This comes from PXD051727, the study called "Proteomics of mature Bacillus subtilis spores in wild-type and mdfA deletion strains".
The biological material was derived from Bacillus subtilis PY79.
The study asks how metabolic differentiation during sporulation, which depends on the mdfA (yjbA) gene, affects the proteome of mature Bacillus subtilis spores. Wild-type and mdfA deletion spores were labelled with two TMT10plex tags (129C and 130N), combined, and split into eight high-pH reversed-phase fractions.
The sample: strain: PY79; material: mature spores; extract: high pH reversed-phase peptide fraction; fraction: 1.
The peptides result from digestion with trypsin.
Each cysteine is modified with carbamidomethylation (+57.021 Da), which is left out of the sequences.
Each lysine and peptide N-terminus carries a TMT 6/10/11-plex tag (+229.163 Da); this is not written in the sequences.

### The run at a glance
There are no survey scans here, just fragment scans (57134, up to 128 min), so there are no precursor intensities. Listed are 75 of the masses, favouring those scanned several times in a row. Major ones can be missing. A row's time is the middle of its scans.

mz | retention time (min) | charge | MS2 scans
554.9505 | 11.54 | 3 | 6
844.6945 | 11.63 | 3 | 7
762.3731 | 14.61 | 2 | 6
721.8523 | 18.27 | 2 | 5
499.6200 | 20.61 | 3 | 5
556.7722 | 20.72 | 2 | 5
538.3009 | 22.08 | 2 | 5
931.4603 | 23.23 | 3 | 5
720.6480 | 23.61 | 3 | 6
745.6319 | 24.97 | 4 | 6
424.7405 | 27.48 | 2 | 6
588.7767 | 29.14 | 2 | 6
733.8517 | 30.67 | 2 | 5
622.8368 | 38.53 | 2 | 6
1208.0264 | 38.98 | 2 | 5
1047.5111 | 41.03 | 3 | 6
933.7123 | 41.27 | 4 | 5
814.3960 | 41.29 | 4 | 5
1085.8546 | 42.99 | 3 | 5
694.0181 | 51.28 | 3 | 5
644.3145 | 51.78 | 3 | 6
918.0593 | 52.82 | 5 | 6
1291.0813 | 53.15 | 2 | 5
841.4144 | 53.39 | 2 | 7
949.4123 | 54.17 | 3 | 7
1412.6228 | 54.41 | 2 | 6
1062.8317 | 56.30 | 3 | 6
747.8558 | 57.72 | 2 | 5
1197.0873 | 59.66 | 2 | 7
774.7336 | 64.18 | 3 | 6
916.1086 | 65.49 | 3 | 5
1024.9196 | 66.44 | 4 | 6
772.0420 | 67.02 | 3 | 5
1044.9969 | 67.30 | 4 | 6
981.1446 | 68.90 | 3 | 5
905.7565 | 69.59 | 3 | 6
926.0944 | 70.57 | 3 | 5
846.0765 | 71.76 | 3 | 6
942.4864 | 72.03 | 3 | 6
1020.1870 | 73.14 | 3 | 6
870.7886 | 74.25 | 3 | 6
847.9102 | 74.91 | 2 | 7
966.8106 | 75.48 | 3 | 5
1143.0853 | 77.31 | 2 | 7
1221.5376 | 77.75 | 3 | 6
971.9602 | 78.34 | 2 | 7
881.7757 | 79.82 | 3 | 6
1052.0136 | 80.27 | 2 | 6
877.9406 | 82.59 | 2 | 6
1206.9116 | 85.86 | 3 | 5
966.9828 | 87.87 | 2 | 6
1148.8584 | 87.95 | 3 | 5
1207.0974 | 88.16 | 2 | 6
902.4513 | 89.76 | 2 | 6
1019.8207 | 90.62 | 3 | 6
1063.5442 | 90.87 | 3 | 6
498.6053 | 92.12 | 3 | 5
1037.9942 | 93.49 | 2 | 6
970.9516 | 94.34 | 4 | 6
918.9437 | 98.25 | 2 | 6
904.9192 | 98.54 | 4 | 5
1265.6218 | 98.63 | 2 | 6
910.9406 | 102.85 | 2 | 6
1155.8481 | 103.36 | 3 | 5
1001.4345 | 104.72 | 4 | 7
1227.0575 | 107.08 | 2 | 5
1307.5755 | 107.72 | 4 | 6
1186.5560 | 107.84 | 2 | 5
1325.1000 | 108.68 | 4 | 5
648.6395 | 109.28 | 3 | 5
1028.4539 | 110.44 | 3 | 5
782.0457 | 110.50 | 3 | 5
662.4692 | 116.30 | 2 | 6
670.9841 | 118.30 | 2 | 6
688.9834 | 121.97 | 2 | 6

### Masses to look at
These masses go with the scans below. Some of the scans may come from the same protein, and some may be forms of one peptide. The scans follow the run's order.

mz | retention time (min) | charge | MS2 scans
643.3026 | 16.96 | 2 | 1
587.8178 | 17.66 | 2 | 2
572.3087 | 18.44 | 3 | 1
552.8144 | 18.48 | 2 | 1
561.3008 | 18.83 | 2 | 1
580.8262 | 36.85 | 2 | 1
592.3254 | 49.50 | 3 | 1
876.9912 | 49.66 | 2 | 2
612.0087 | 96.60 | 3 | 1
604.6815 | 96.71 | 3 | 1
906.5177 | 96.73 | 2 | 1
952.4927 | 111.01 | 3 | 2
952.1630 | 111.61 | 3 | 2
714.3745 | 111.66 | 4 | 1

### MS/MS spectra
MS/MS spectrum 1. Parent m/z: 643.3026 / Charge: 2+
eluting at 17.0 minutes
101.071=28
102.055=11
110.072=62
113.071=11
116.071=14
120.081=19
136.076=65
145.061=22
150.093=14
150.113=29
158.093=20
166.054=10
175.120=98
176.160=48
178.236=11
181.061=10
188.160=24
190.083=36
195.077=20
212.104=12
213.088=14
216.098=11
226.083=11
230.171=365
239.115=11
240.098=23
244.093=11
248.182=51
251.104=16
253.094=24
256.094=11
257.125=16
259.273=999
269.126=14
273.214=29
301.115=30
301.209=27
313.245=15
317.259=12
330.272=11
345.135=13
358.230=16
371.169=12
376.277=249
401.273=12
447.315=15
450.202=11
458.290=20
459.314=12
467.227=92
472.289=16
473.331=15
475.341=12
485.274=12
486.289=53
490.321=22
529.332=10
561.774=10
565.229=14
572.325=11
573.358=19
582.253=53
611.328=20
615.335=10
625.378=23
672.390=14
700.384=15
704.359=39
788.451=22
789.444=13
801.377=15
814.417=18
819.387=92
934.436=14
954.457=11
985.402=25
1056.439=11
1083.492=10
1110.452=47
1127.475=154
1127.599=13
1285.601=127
Peak identities: {"y1 +R": 175.120, "y3 +YE": 467.227, "y4 +D": 582.253, "y7 +GQW(diox)": 985.402, "b1 +A": 301.209, "b2 +G": 358.230, "b3 +Q": 486.289, "b4 +W(diox)": 704.359, "b5 +D": 819.387, "y1-NH3": 158.093, "y3-NH3": 450.202, "y4-NH3": 565.229, "b5-H2O": 801.377, "a1": 273.214, "a3": 458.290, "parent": 1285.601, "Imm-Q": 101.071, "Imm-E": 102.055, "Imm-Y": 136.076, "cleaved tag": 230.171}
Assignment: AGQW(diox)DYER
Probability correct: 0.90
Source protein: Uncharacterized protein YlbA (ylbA, O34743)

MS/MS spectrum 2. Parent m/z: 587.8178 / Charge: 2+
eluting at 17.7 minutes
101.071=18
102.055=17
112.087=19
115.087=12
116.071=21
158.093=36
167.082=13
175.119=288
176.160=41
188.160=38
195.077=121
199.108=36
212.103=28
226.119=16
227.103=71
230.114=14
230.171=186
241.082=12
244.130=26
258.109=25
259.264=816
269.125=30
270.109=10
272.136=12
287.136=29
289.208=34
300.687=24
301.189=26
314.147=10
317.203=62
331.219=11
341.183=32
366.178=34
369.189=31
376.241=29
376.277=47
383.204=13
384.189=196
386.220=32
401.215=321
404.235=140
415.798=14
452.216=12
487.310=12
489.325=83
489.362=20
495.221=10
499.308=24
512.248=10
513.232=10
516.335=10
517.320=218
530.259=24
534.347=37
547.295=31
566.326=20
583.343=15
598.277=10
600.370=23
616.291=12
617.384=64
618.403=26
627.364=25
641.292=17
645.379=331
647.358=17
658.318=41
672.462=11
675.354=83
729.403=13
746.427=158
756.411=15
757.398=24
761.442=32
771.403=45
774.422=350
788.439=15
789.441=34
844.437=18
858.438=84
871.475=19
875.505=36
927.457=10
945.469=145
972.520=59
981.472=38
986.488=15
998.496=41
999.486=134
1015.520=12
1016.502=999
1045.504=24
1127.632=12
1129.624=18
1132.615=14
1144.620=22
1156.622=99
Peak identities: {"y1 +R": 175.119, "y3 +PE": 401.215, "y4 +E": 530.259, "y5 +Q": 658.318, "y6 +I": 771.403, "y7 +S": 858.438, "b1 +S": 317.203, "b2 +S": 404.235, "b3 +I": 517.320, "b4 +Q": 645.379, "b5 +E": 774.422, "b6 +P": 871.475, "y1-NH3": 158.093, "y2-NH3": 287.136, "y3-H2O": 383.204, "y3-NH3": 384.189, "y4-H2O": 512.248, "y4-NH3": 513.232, "y5-NH3": 641.292, "b3-H2O": 499.308, "b4-H2O": 627.364, "b5-H2O": 756.411, "b5-NH3": 757.398, "a1": 289.208, "a2": 376.241, "a3": 489.325, "a4": 617.384, "a5": 746.427, "Imm-Q": 101.071, "Imm-E": 102.055, "Imm-R-NH3": 112.087, "cleaved tag": 230.171}
Assignment: SSIQEPER
Probability correct: 0.99
Source protein: Oxaloacetate tautomerase YisK (yisK, O06724)

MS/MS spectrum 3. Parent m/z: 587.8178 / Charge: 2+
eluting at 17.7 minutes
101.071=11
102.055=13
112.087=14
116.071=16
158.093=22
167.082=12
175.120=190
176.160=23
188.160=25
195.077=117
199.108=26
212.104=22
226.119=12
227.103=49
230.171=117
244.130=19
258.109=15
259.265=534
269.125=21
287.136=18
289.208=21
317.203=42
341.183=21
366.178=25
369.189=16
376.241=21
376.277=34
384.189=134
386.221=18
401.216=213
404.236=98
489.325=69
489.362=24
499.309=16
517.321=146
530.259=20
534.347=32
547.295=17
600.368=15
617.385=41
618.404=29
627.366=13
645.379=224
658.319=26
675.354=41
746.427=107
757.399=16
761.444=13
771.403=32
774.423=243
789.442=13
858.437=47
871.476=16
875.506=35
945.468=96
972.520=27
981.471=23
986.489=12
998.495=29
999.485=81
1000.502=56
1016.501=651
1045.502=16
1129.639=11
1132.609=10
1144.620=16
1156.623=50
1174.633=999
Same precursor as scan 2 and at about the same time. The peaks in common include scan 2's b5, b6, y1, y3, y4, y5, y6 and y7.
Peak identities: {"y1 +R": 175.120, "y3 +PE": 401.216, "y4 +E": 530.259, "y5 +Q": 658.319, "y6 +I": 771.403, "y7 +S": 858.437, "b1 +S": 317.203, "b2 +S": 404.236, "b3 +I": 517.321, "b4 +Q": 645.379, "b5 +E": 774.423, "b6 +P": 871.476, "y1-NH3": 158.093, "y2-NH3": 287.136, "y3-NH3": 384.189, "b2-H2O": 386.221, "b3-H2O": 499.309, "b4-H2O": 627.366, "b5-NH3": 757.399, "a1": 289.208, "a2": 376.241, "a3": 489.325, "a4": 617.385, "a5": 746.427, "parent": 1174.633, "Imm-Q": 101.071, "Imm-E": 102.055, "Imm-R-NH3": 112.087, "cleaved tag": 230.171}
Assignment: SSIQEPER
Probability correct: 0.99
Source protein: Oxaloacetate tautomerase YisK (yisK, O06724)

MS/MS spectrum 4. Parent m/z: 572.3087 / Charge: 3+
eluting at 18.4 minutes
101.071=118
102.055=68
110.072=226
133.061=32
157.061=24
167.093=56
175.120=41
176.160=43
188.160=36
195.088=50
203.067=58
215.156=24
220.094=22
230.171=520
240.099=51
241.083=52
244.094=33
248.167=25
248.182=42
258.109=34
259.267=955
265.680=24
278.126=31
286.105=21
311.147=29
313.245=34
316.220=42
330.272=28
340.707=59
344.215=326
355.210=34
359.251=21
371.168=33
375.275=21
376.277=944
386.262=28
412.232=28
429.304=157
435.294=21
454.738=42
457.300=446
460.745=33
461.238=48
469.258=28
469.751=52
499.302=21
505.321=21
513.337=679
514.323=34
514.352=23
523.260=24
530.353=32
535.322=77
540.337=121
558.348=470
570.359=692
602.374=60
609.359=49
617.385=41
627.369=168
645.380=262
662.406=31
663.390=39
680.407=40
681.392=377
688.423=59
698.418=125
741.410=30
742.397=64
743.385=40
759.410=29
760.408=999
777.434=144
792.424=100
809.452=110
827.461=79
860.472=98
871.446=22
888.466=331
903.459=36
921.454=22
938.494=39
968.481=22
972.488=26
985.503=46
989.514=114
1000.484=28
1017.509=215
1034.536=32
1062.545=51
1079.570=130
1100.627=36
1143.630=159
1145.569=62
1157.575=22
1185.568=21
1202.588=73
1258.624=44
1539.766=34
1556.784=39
Peak identities: {"y1 +K": 376.277, "y2 +H": 513.337, "y3 +G": 570.359, "y4 +Q": 698.418, "y5 +E": 827.461, "y8 +SDQ": 1157.575, "y9 +T": 1258.624, "b1 +N": 344.215, "b2 +I": 457.300, "b3 +T": 558.348, "b4 +S": 645.380, "b5 +D": 760.408, "b6 +Q": 888.466, "b7 +E": 1017.509, "b8 +Q": 1145.569, "b9 +G": 1202.588, "y1-NH3": 359.251, "y4-H2O": 680.407, "y4-NH3": 681.392, "y5-H2O": 809.452, "y6-NH3": 938.494, "y6-H2O^2": 469.258, "y6-NH3^2": 469.751, "b3-H2O": 540.337, "b4-H2O": 627.369, "b5-H2O": 742.397, "b5-NH3": 743.385, "b6-NH3": 871.446, "b7-NH3": 1000.484, "b9-NH3": 1185.568, "a1": 316.220, "a2": 429.304, "a3": 530.353, "a4": 617.385, "a6": 860.472, "a7": 989.514, "int GH-CO": 167.093, "int GH": 195.088, "int SD": 203.067, "int QE-H2O": 240.099, "int DQ": 244.094, "int QE": 258.109, "Imm-Q": 101.071, "Imm-E": 102.055, "Imm-H": 110.072, "cleaved tag": 230.171}
Assignment: NITSDQEQGHK
Probability correct: 0.99
Source protein: Undecaprenyl-diphosphatase (uppP, P94507)

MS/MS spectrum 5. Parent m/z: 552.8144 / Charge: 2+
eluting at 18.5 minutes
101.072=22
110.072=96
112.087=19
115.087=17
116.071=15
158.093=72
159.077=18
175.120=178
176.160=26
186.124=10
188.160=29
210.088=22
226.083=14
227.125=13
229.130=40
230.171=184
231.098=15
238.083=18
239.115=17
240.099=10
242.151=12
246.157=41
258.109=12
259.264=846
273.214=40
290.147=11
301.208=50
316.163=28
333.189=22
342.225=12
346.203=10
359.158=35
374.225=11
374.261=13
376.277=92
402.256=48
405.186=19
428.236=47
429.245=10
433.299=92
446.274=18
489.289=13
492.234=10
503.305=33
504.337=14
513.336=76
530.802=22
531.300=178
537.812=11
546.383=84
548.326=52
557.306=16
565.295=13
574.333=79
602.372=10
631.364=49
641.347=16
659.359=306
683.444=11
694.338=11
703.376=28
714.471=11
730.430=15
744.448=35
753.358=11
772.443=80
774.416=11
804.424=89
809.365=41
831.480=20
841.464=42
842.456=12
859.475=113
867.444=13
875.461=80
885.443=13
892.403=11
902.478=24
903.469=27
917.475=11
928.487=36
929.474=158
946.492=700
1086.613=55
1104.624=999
Peak identities: {"y1 +R": 175.120, "y2 +A": 246.157, "y3 +S": 333.189, "y4 +L": 446.274, "y5 +Q": 574.333, "y6 +E": 703.376, "y7 +T": 804.424, "b1 +A": 301.208, "b2 +T": 402.256, "b3 +E": 531.300, "b4 +Q": 659.359, "b5 +L": 772.443, "b6 +S": 859.475, "y1-NH3": 158.093, "y2-NH3": 229.130, "y3-NH3": 316.163, "y4-NH3": 429.245, "y5-NH3": 557.306, "b4-H2O": 641.347, "b6-H2O": 841.464, "b6-NH3": 842.456, "a1": 273.214, "a2": 374.261, "a3": 503.305, "a4": 631.364, "a5": 744.448, "a6": 831.480, "parent": 1104.624, "int TEQ": 359.158, "Imm-Q": 101.072, "Imm-R-NH3": 112.087, "cleaved tag": 230.171}
Assignment: ATEQLSAR
Probability correct: 0.99
Source protein: Glucokinase (glcK, P54495)

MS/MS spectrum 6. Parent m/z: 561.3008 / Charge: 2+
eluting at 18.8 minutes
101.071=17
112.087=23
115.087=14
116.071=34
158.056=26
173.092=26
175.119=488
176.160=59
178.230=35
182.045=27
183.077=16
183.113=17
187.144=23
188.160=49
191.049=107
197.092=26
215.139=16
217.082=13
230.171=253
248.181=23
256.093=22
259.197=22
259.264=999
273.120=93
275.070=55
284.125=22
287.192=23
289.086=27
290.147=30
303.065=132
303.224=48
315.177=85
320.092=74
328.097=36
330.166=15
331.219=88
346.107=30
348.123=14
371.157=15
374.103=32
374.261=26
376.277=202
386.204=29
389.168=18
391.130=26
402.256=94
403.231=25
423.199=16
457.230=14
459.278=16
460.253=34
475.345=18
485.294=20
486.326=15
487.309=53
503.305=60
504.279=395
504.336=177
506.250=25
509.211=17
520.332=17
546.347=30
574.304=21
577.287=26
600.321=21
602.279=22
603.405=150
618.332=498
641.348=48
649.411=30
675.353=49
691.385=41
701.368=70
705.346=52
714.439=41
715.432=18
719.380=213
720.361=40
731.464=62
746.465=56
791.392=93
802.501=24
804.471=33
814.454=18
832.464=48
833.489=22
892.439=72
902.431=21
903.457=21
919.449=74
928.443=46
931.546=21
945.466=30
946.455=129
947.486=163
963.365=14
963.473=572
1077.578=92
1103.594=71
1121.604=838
Peak identities: {"y1 +R": 175.119, "y2 +D": 290.147, "y3 +L": 403.231, "y4 +T": 504.279, "y6 +TD": 720.361, "y7 +A": 791.392, "b1 +T": 331.219, "b2 +A": 402.256, "b3 +T": 503.305, "b4 +D": 618.332, "b5 +T": 719.380, "b6 +L": 832.464, "b7 +D": 947.486, "y2-NH3": 273.120, "y3-NH3": 386.204, "y5-NH3": 602.279, "b3-H2O": 485.294, "b4-H2O": 600.321, "b5-H2O": 701.368, "b6-H2O": 814.454, "a1": 303.224, "a2": 374.261, "a5": 691.385, "a6": 804.471, "parent": 1121.604, "int DTL": 330.166, "int ATDT": 389.168, "Imm-R-NH3": 112.087, "cleaved tag": 230.171}
Assignment: TATDTLDR
Probability correct: 0.99
Source protein: Undecaprenyl-diphosphatase (uppP, P94507)

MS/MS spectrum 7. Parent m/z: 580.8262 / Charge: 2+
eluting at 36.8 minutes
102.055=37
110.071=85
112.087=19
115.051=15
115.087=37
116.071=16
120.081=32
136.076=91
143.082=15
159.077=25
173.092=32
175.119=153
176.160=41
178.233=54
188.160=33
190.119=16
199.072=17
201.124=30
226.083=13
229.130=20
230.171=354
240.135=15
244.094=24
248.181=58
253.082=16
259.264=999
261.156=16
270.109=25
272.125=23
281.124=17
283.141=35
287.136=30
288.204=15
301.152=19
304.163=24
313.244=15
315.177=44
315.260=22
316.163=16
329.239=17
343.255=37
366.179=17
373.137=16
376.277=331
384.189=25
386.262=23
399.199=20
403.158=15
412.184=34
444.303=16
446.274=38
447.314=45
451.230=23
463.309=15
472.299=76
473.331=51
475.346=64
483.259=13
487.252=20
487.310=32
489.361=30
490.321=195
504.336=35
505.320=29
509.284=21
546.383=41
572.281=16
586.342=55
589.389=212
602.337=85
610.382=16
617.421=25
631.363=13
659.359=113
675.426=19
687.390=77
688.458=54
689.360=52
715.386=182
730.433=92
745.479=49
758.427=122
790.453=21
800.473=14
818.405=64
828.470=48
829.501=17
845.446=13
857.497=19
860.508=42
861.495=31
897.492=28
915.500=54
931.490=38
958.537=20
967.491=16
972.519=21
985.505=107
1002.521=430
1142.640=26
Peak identities: {"y1 +R": 175.119, "y4 +LSA": 446.274, "y6 +NE": 689.360, "y7 +E": 818.405, "b1 +I": 343.255, "b2 +E": 472.299, "b3 +N": 586.342, "b4 +E": 715.386, "b5 +L": 828.470, "b6 +S": 915.500, "y2-NH3": 229.130, "y3-H2O": 315.177, "y3-NH3": 316.163, "b6-H2O": 897.492, "a1": 315.260, "a2": 444.303, "a4": 687.390, "a5": 800.473, "Imm-E": 102.055, "Imm-R-NH3": 112.087, "cleaved tag": 230.171}
Assignment: IENELSAR
Probability correct: 0.99
Source protein: Penicillin-binding protein 4 (pbpD, P40750)

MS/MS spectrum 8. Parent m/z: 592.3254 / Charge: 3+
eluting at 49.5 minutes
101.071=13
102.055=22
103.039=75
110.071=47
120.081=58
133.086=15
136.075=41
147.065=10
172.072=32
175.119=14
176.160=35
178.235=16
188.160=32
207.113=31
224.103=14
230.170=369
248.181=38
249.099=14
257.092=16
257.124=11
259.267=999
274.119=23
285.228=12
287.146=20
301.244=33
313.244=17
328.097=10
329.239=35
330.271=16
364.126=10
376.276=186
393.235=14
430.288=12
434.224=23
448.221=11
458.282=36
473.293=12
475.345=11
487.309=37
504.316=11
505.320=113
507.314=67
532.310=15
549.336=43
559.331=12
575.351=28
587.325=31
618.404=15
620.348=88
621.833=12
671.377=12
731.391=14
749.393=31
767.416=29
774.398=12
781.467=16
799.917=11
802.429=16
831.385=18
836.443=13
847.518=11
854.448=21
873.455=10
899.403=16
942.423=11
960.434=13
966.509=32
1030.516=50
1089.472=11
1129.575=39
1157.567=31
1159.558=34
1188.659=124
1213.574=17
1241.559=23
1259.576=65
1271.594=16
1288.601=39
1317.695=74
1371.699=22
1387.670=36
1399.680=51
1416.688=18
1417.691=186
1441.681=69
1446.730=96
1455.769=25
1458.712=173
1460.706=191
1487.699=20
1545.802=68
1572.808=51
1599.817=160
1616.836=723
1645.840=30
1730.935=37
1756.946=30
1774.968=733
Peak identities: -
Assignment: no peptide assigned

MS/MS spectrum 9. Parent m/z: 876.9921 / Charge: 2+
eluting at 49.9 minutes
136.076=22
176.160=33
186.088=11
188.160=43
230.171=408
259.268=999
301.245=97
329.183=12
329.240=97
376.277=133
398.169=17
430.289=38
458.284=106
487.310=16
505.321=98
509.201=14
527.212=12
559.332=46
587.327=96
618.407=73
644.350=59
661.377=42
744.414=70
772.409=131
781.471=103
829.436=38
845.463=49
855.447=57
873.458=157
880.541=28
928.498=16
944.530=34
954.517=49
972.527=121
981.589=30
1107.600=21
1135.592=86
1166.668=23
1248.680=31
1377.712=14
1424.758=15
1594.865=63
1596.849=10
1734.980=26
Peak identities: {"y1 +K": 376.277, "y2 +E": 505.321, "y3 +I": 618.407, "y4 +Y": 781.471, "y5 +V": 880.541, "y6 +T": 981.589, "y8 +GQ": 1166.668, "y10 +EE": 1424.758, "b1 +V": 329.240, "b2 +E": 458.284, "b3 +E": 587.327, "b4 +G": 644.350, "b5 +Q": 772.409, "b6 +T": 873.458, "b7 +V": 972.527, "b8 +Y": 1135.592, "b9 +I": 1248.680, "b10 +E": 1377.712, "y2-H2O": 487.310, "b6-H2O": 855.447, "b7-H2O": 954.517, "a1": 301.245, "a2": 430.289, "a3": 559.332, "a5": 744.414, "a6": 845.463, "a7": 944.530, "a8": 1107.600, "int GQ": 186.088, "int QTV": 329.183, "Imm-Y": 136.076, "cleaved tag": 230.171}
Assignment: VEEGQTVYIEK
Probability correct: 0.99
Source protein: Large ribosomal subunit protein bL21 (rplU, P26908)

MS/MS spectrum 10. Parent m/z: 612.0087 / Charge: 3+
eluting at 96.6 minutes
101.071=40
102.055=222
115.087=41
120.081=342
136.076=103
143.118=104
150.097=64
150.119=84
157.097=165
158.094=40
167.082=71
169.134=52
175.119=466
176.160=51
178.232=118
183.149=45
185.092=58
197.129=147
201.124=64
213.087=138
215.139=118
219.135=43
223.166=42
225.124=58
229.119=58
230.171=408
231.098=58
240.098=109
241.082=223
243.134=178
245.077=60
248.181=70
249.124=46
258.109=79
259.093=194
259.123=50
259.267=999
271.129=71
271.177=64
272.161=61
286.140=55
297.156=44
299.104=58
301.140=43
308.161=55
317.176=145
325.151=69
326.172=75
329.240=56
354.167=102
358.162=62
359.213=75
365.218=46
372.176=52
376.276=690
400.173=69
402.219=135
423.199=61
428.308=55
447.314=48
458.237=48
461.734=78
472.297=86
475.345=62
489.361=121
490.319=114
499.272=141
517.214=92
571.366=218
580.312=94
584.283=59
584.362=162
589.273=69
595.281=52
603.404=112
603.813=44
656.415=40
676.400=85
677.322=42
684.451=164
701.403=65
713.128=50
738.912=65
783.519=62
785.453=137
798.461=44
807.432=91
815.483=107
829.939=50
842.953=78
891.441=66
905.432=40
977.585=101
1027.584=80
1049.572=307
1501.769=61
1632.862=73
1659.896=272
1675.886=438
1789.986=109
Peak identities: {"y1 +R": 175.119, "y4 +PAD": 458.237, "y7 +ILT": 785.453, "y8^2 +D(na)": 461.734, "b1 +E": 359.213, "b2 +I": 472.297, "b3 +V": 571.366, "b4 +L": 684.451, "b5 +V": 783.519, "b7 +ED(na)": 1049.572, "b13": 1659.896, "y1-NH3": 158.094, "y8-NH3": 905.432, "Imm-E": 102.055, "cleaved tag": 230.171}
Assignment: EIVLVEDILTPADR with a sodium ion in place of a proton (+21.982 Da); the site is not settled
Probability correct: 0.90
Source protein: Uncharacterized protein YtoI (ytoI, O34921)

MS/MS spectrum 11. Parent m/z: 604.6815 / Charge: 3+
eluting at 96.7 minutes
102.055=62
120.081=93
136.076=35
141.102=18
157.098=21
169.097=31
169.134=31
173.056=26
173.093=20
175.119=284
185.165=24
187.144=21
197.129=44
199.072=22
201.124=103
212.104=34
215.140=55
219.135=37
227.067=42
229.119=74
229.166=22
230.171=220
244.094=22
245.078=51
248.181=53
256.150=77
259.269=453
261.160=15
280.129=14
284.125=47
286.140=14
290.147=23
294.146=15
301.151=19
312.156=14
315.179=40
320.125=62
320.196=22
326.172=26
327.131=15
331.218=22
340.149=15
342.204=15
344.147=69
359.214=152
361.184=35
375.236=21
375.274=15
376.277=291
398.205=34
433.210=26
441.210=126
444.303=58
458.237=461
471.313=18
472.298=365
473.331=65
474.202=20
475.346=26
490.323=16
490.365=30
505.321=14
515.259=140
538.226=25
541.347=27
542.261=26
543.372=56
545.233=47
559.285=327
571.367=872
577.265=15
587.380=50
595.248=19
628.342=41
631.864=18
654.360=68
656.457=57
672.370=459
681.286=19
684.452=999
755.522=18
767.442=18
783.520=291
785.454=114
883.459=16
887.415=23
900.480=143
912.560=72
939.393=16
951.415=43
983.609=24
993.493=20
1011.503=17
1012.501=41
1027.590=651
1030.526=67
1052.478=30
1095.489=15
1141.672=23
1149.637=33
Compared with scan 10, this peptide measures about 21.98 Da lighter. Shared peaks include that scan's b1, b2, b3, b4, b5, y1, y4 and y7. Shifted by that mass: scan 10's b7 to 1027.590.
Peak identities: {"y1 +R": 175.119, "y2 +D": 290.147, "y3 +A": 361.184, "y4 +P": 458.237, "y5 +T": 559.285, "y6 +L": 672.370, "y7 +I": 785.454, "y8 +D": 900.480, "b1 +E": 359.214, "b2 +I": 472.298, "b3 +V": 571.367, "b4 +L": 684.452, "b5 +V": 783.520, "b6 +E": 912.560, "b7 +D": 1027.590, "y4-NH3": 441.210, "y5-NH3": 542.261, "y6-H2O": 654.360, "y7-H2O": 767.442, "y8-NH3": 883.459, "y9-NH3": 1012.501, "a1": 331.218, "a2": 444.303, "a3": 543.372, "a4": 656.457, "a5": 755.522, "int PA-CO": 141.102, "int PA": 169.097, "int LT-CO": 187.144, "int LT-H2O": 197.129, "int VE-CO": 201.124, "int LT": 215.140, "int ED-H2O": 227.067, "int VE": 229.119, "int ED": 245.078, "int PAD": 284.125, "int LVE": 342.204, "int VED": 344.147, "Imm-E": 102.055, "cleaved tag": 230.171}
Assignment: EIVLVEDILTPADR
Probability correct: 0.99
Source protein: Uncharacterized protein YtoI (ytoI, O34921)

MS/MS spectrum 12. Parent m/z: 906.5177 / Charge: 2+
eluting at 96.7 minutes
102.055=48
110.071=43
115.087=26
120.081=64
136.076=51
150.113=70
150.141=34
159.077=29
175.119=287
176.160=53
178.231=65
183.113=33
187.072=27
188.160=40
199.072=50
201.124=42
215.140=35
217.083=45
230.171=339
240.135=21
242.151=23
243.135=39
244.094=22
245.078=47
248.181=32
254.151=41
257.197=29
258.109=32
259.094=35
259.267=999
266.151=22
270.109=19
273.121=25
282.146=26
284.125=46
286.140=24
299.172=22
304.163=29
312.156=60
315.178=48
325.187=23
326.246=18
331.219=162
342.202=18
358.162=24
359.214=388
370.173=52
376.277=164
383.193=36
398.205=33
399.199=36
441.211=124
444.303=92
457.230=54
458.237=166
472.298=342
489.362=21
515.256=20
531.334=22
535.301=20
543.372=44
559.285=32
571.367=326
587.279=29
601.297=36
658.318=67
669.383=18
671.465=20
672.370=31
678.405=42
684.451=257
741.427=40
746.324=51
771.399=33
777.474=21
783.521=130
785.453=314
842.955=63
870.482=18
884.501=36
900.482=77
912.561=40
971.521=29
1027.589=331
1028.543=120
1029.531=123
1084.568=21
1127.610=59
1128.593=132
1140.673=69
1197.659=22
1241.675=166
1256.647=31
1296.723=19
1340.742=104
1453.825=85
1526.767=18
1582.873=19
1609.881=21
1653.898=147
Same neutral mass as scan 11, at another charge and at about the same time. Recurring here: that scan's b6, b7, y1, y4, y5, y6, y7 and y8.
Peak identities: {"y1 +R": 175.119, "y4 +PAD": 458.237, "y5 +T": 559.285, "y6 +L": 672.370, "y7 +I": 785.453, "y8 +D": 900.482, "y9 +E": 1029.531, "y10 +V": 1128.593, "y11 +L": 1241.675, "y12 +V": 1340.742, "y13 +I": 1453.825, "b1 +E": 359.214, "b2 +I": 472.298, "b3 +V": 571.367, "b4 +L": 684.451, "b5 +V": 783.521, "b6 +E": 912.561, "b7 +D": 1027.589, "b8 +I": 1140.673, "y2-NH3": 273.121, "y4-NH3": 441.211, "a1": 331.219, "a2": 444.303, "a3": 543.372, "int AD-CO": 159.077, "int AD": 187.072, "int LT": 215.140, "int ED-CO": 217.083, "int ED": 245.078, "int PAD": 284.125, "int IVL": 326.246, "int LVE": 342.202, "int EDI": 358.162, "int LVED": 457.230, "Imm-E": 102.055, "cleaved tag": 230.171}
Assignment: EIVLVEDILTPADR
Probability correct: 0.99
Source protein: Uncharacterized protein YtoI (ytoI, O34921)

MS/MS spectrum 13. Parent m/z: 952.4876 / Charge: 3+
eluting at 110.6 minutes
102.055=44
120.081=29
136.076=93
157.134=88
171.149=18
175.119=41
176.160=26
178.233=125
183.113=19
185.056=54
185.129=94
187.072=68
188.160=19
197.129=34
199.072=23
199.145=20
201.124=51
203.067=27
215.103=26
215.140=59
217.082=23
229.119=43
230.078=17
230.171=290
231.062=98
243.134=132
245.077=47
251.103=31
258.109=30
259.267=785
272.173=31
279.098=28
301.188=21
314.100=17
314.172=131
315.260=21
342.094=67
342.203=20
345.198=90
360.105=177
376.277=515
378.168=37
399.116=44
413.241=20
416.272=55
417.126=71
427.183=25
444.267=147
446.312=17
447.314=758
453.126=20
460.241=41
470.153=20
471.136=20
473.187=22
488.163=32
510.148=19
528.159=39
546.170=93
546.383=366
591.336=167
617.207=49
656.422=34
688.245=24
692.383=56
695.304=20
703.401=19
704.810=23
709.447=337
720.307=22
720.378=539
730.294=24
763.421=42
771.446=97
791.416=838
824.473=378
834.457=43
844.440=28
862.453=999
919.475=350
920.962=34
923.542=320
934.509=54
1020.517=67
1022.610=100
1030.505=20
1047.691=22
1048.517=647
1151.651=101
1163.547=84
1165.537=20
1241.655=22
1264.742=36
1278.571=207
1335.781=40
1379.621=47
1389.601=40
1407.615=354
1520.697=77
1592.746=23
Peak identities: {"y1 +K": 376.277, "y2 +A": 447.314, "y3 +V": 546.383, "y4 +Y": 709.447, "y5 +D": 824.473, "y6 +V": 923.542, "y7 +V": 1022.610, "y8 +E": 1151.651, "y9 +L": 1264.742, "y10 +A": 1335.781, "b1 +D": 345.198, "b2 +V": 444.267, "b3 +F": 591.336, "b4 +E": 720.378, "b5 +A": 791.416, "b6 +A": 862.453, "b7 +G": 919.475, "b8 +E": 1048.517, "b9 +N(deam)": 1163.547, "b10 +D": 1278.571, "b11 +E": 1407.615, "b12 +I": 1520.697, "b6-H2O": 844.440, "b8-H2O": 1030.505, "b11-H2O": 1389.601, "a2": 416.272, "a4": 692.383, "a5": 763.421, "a6": 834.457, "a8": 1020.517, "a11": 1379.621, "int IA-CO": 157.134, "int VV-CO": 171.149, "int IA": 185.129, "int GE": 187.072, "int VV": 199.145, "int EV-CO": 201.124, "int N(deam)D-CO": 203.067, "int VD": 215.103, "int EI-CO": 215.140, "int EN(deam)-CO": 217.082, "int EV": 229.119, "int N(deam)D": 231.062, "int EI": 243.134, "int EN(deam)": 245.077, "int DY-CO": 251.103, "int AGE": 258.109, "int DY": 279.098, "int EIA": 314.172, "int EN(deam)D-H2O": 342.094, "int LEV": 342.203, "int EN(deam)D": 360.105, "int VDY": 378.168, "int ALEV": 413.241, "int GEN(deam)D": 417.126, "int N(deam)DEI": 473.187, "Imm-E": 102.055, "Imm-F": 120.081, "Imm-Y": 136.076, "cleaved tag": 230.171}
Assignment: DVFEAAGEN(deam)DEIALEVVDYVAK
Probability correct: 0.99
Source protein: Glucokinase (glcK, P54495)

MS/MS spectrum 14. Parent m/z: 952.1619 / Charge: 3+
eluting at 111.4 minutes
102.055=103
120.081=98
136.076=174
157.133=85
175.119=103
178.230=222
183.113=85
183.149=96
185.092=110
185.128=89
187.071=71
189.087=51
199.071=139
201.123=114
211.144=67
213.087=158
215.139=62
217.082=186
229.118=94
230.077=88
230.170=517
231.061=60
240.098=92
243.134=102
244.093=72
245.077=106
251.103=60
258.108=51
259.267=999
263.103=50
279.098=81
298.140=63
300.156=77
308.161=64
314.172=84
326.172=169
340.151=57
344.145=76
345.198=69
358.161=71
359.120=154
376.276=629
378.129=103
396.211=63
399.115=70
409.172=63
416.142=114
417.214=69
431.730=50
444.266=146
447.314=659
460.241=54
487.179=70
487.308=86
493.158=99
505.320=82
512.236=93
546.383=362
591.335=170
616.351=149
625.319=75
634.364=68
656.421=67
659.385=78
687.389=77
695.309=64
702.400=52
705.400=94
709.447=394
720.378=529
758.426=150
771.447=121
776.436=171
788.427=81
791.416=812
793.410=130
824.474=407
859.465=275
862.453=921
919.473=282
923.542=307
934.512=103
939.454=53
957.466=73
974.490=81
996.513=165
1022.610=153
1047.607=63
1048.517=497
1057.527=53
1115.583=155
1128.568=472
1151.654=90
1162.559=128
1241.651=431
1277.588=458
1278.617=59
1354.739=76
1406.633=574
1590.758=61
Compared with scan 13, the neutral mass is about 0.98 Da lighter. Recurring here: scan 13's y1, y2, y3, y4, y5, y6, y7 and y8. Shifted by that mass: that scan's b9 to 1162.559, b10 to 1277.588, b11 to 1406.633.
Peak identities: {"y1 +K": 376.276, "y2 +A": 447.314, "y3 +V": 546.383, "y4 +Y": 709.447, "y5 +D": 824.474, "y6 +V": 923.542, "y7 +V": 1022.610, "y8 +E": 1151.654, "b1 +D": 345.198, "b2 +V": 444.266, "b3 +F": 591.335, "b4 +E": 720.378, "b5 +A": 791.416, "b6 +A": 862.453, "b7 +G": 919.473, "b8 +E": 1048.517, "b9 +N": 1162.559, "b10 +D": 1277.588, "b11 +E": 1406.633, "b13 +IA": 1590.758, "y10-H2O^2": 659.385, "int IA-CO": 157.133, "int IA": 185.128, "int GE": 187.071, "int EV-CO": 201.123, "int EI-CO": 215.139, "int DE-CO": 217.082, "int EV": 229.118, "int ND": 230.077, "int AGE-H2O": 240.098, "int EI": 243.134, "int EN": 244.093, "int DE": 245.077, "int DY-CO": 251.103, "int AGE": 258.108, "int DY": 279.098, "int EIA": 314.172, "int DEI-H2O": 340.151, "int DEI": 358.161, "int END": 359.120, "int GEND": 416.142, "Imm-E": 102.055, "Imm-F": 120.081, "Imm-Y": 136.076, "cleaved tag": 230.170}
Assignment: DVFEAAGENDEIALEVVDYVAK
Probability correct: 0.99
Source protein: Glucokinase (glcK, P54495)

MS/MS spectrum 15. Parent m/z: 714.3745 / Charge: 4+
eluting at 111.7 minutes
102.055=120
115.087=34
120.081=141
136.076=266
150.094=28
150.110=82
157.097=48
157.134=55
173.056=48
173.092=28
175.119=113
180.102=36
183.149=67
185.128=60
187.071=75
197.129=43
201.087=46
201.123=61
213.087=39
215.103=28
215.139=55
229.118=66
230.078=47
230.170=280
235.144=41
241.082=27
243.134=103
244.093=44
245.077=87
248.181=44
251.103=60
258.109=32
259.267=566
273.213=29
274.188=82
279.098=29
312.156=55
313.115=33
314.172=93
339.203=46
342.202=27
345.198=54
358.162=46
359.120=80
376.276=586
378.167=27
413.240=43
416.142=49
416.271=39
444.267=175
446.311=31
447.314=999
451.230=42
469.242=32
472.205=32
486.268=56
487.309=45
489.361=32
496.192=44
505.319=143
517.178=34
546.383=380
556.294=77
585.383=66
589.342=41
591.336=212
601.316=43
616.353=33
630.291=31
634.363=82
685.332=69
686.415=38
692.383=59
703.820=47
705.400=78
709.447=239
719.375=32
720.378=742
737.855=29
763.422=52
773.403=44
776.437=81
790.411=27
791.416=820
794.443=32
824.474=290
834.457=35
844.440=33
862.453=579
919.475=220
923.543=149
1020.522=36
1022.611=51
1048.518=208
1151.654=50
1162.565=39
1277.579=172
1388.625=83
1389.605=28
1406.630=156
The same neutral mass as scan 14, in a different charge state and at about the same time. Shared peaks include scan 14's y1, y2, y3, y4, y5, y6, y7 and y8.
Peak identities: {"y1 +K": 376.276, "y2 +A": 447.314, "y3 +V": 546.383, "y4 +Y": 709.447, "y5 +D": 824.474, "y6 +V": 923.543, "y7 +V": 1022.611, "y8 +E": 1151.654, "b1 +D": 345.198, "b2 +V": 444.267, "b3 +F": 591.336, "b4 +E": 720.378, "b5 +A": 791.416, "b6 +A": 862.453, "b7 +G": 919.475, "b8 +E": 1048.518, "b9 +N": 1162.565, "b10 +D": 1277.579, "b11 +E": 1406.630, "b5-H2O": 773.403, "b6-H2O": 844.440, "b11-H2O": 1388.625, "b11-NH3": 1389.605, "a2": 416.271, "a4": 692.383, "a5": 763.422, "a6": 834.457, "a8": 1020.522, "int IA-CO": 157.134, "int EA-CO": 173.092, "int IA": 185.128, "int GE": 187.071, "int EA": 201.087, "int EV-CO": 201.123, "int VD": 215.103, "int EI-CO": 215.139, "int EV": 229.118, "int ND": 230.078, "int EI": 243.134, "int EN": 244.093, "int DE": 245.077, "int DY-CO": 251.103, "int AGE": 258.109, "int DY": 279.098, "int EIA": 314.172, "int LEV": 342.202, "int DEI": 358.162, "int END": 359.120, "int VDY": 378.167, "int ALEV": 413.240, "int GEND": 416.142, "int NDEI": 472.205, "Imm-E": 102.055, "Imm-F": 120.081, "Imm-Y": 136.076, "cleaved tag": 230.170}
Assignment: DVFEAAGENDEIALEVVDYVAK
Probability correct: 0.99
Source protein: Glucokinase (glcK, P54495)

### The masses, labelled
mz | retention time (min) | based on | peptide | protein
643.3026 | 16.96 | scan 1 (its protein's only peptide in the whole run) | AGQW(diox)DYER | ylbA (rests on one peptide)
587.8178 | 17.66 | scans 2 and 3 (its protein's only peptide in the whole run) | SSIQEPER | yisK (rests on one peptide)
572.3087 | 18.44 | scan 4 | NITSDQEQGHK | uppP
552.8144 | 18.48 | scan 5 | ATEQLSAR | glcK
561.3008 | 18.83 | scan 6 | TATDTLDR | uppP
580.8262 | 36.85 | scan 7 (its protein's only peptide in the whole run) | IENELSAR | pbpD (rests on one peptide)
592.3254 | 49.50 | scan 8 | no label | -
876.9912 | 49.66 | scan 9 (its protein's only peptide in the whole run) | VEEGQTVYIEK | rplU (rests on one peptide)
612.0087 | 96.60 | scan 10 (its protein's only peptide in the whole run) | EIVLVEDILTPADR and a sodium ion in place of a proton (+21.982 Da), position not fixed by the fragments | ytoI (rests on one peptide)
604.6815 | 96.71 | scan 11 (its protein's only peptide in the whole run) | EIVLVEDILTPADR | ytoI (rests on one peptide)
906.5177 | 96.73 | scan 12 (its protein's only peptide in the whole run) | EIVLVEDILTPADR | ytoI (rests on one peptide)
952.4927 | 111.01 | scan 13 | DVFEAAGEN(deam)DEIALEVVDYVAK | glcK
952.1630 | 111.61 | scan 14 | DVFEAAGENDEIALEVVDYVAK | glcK
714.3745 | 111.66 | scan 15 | DVFEAAGENDEIALEVVDYVAK | glcK

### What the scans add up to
- Scans 4 and 6: 2 peptides of Undecaprenyl-diphosphatase (uppP, P94507). These scans cover residues 81-91 and 147-154 of its 276 residues.
- Scans 5, 13, 14 and 15: 2 peptides of Glucokinase (glcK, P54495). These scans cover residues 211-240 of its 321 residues.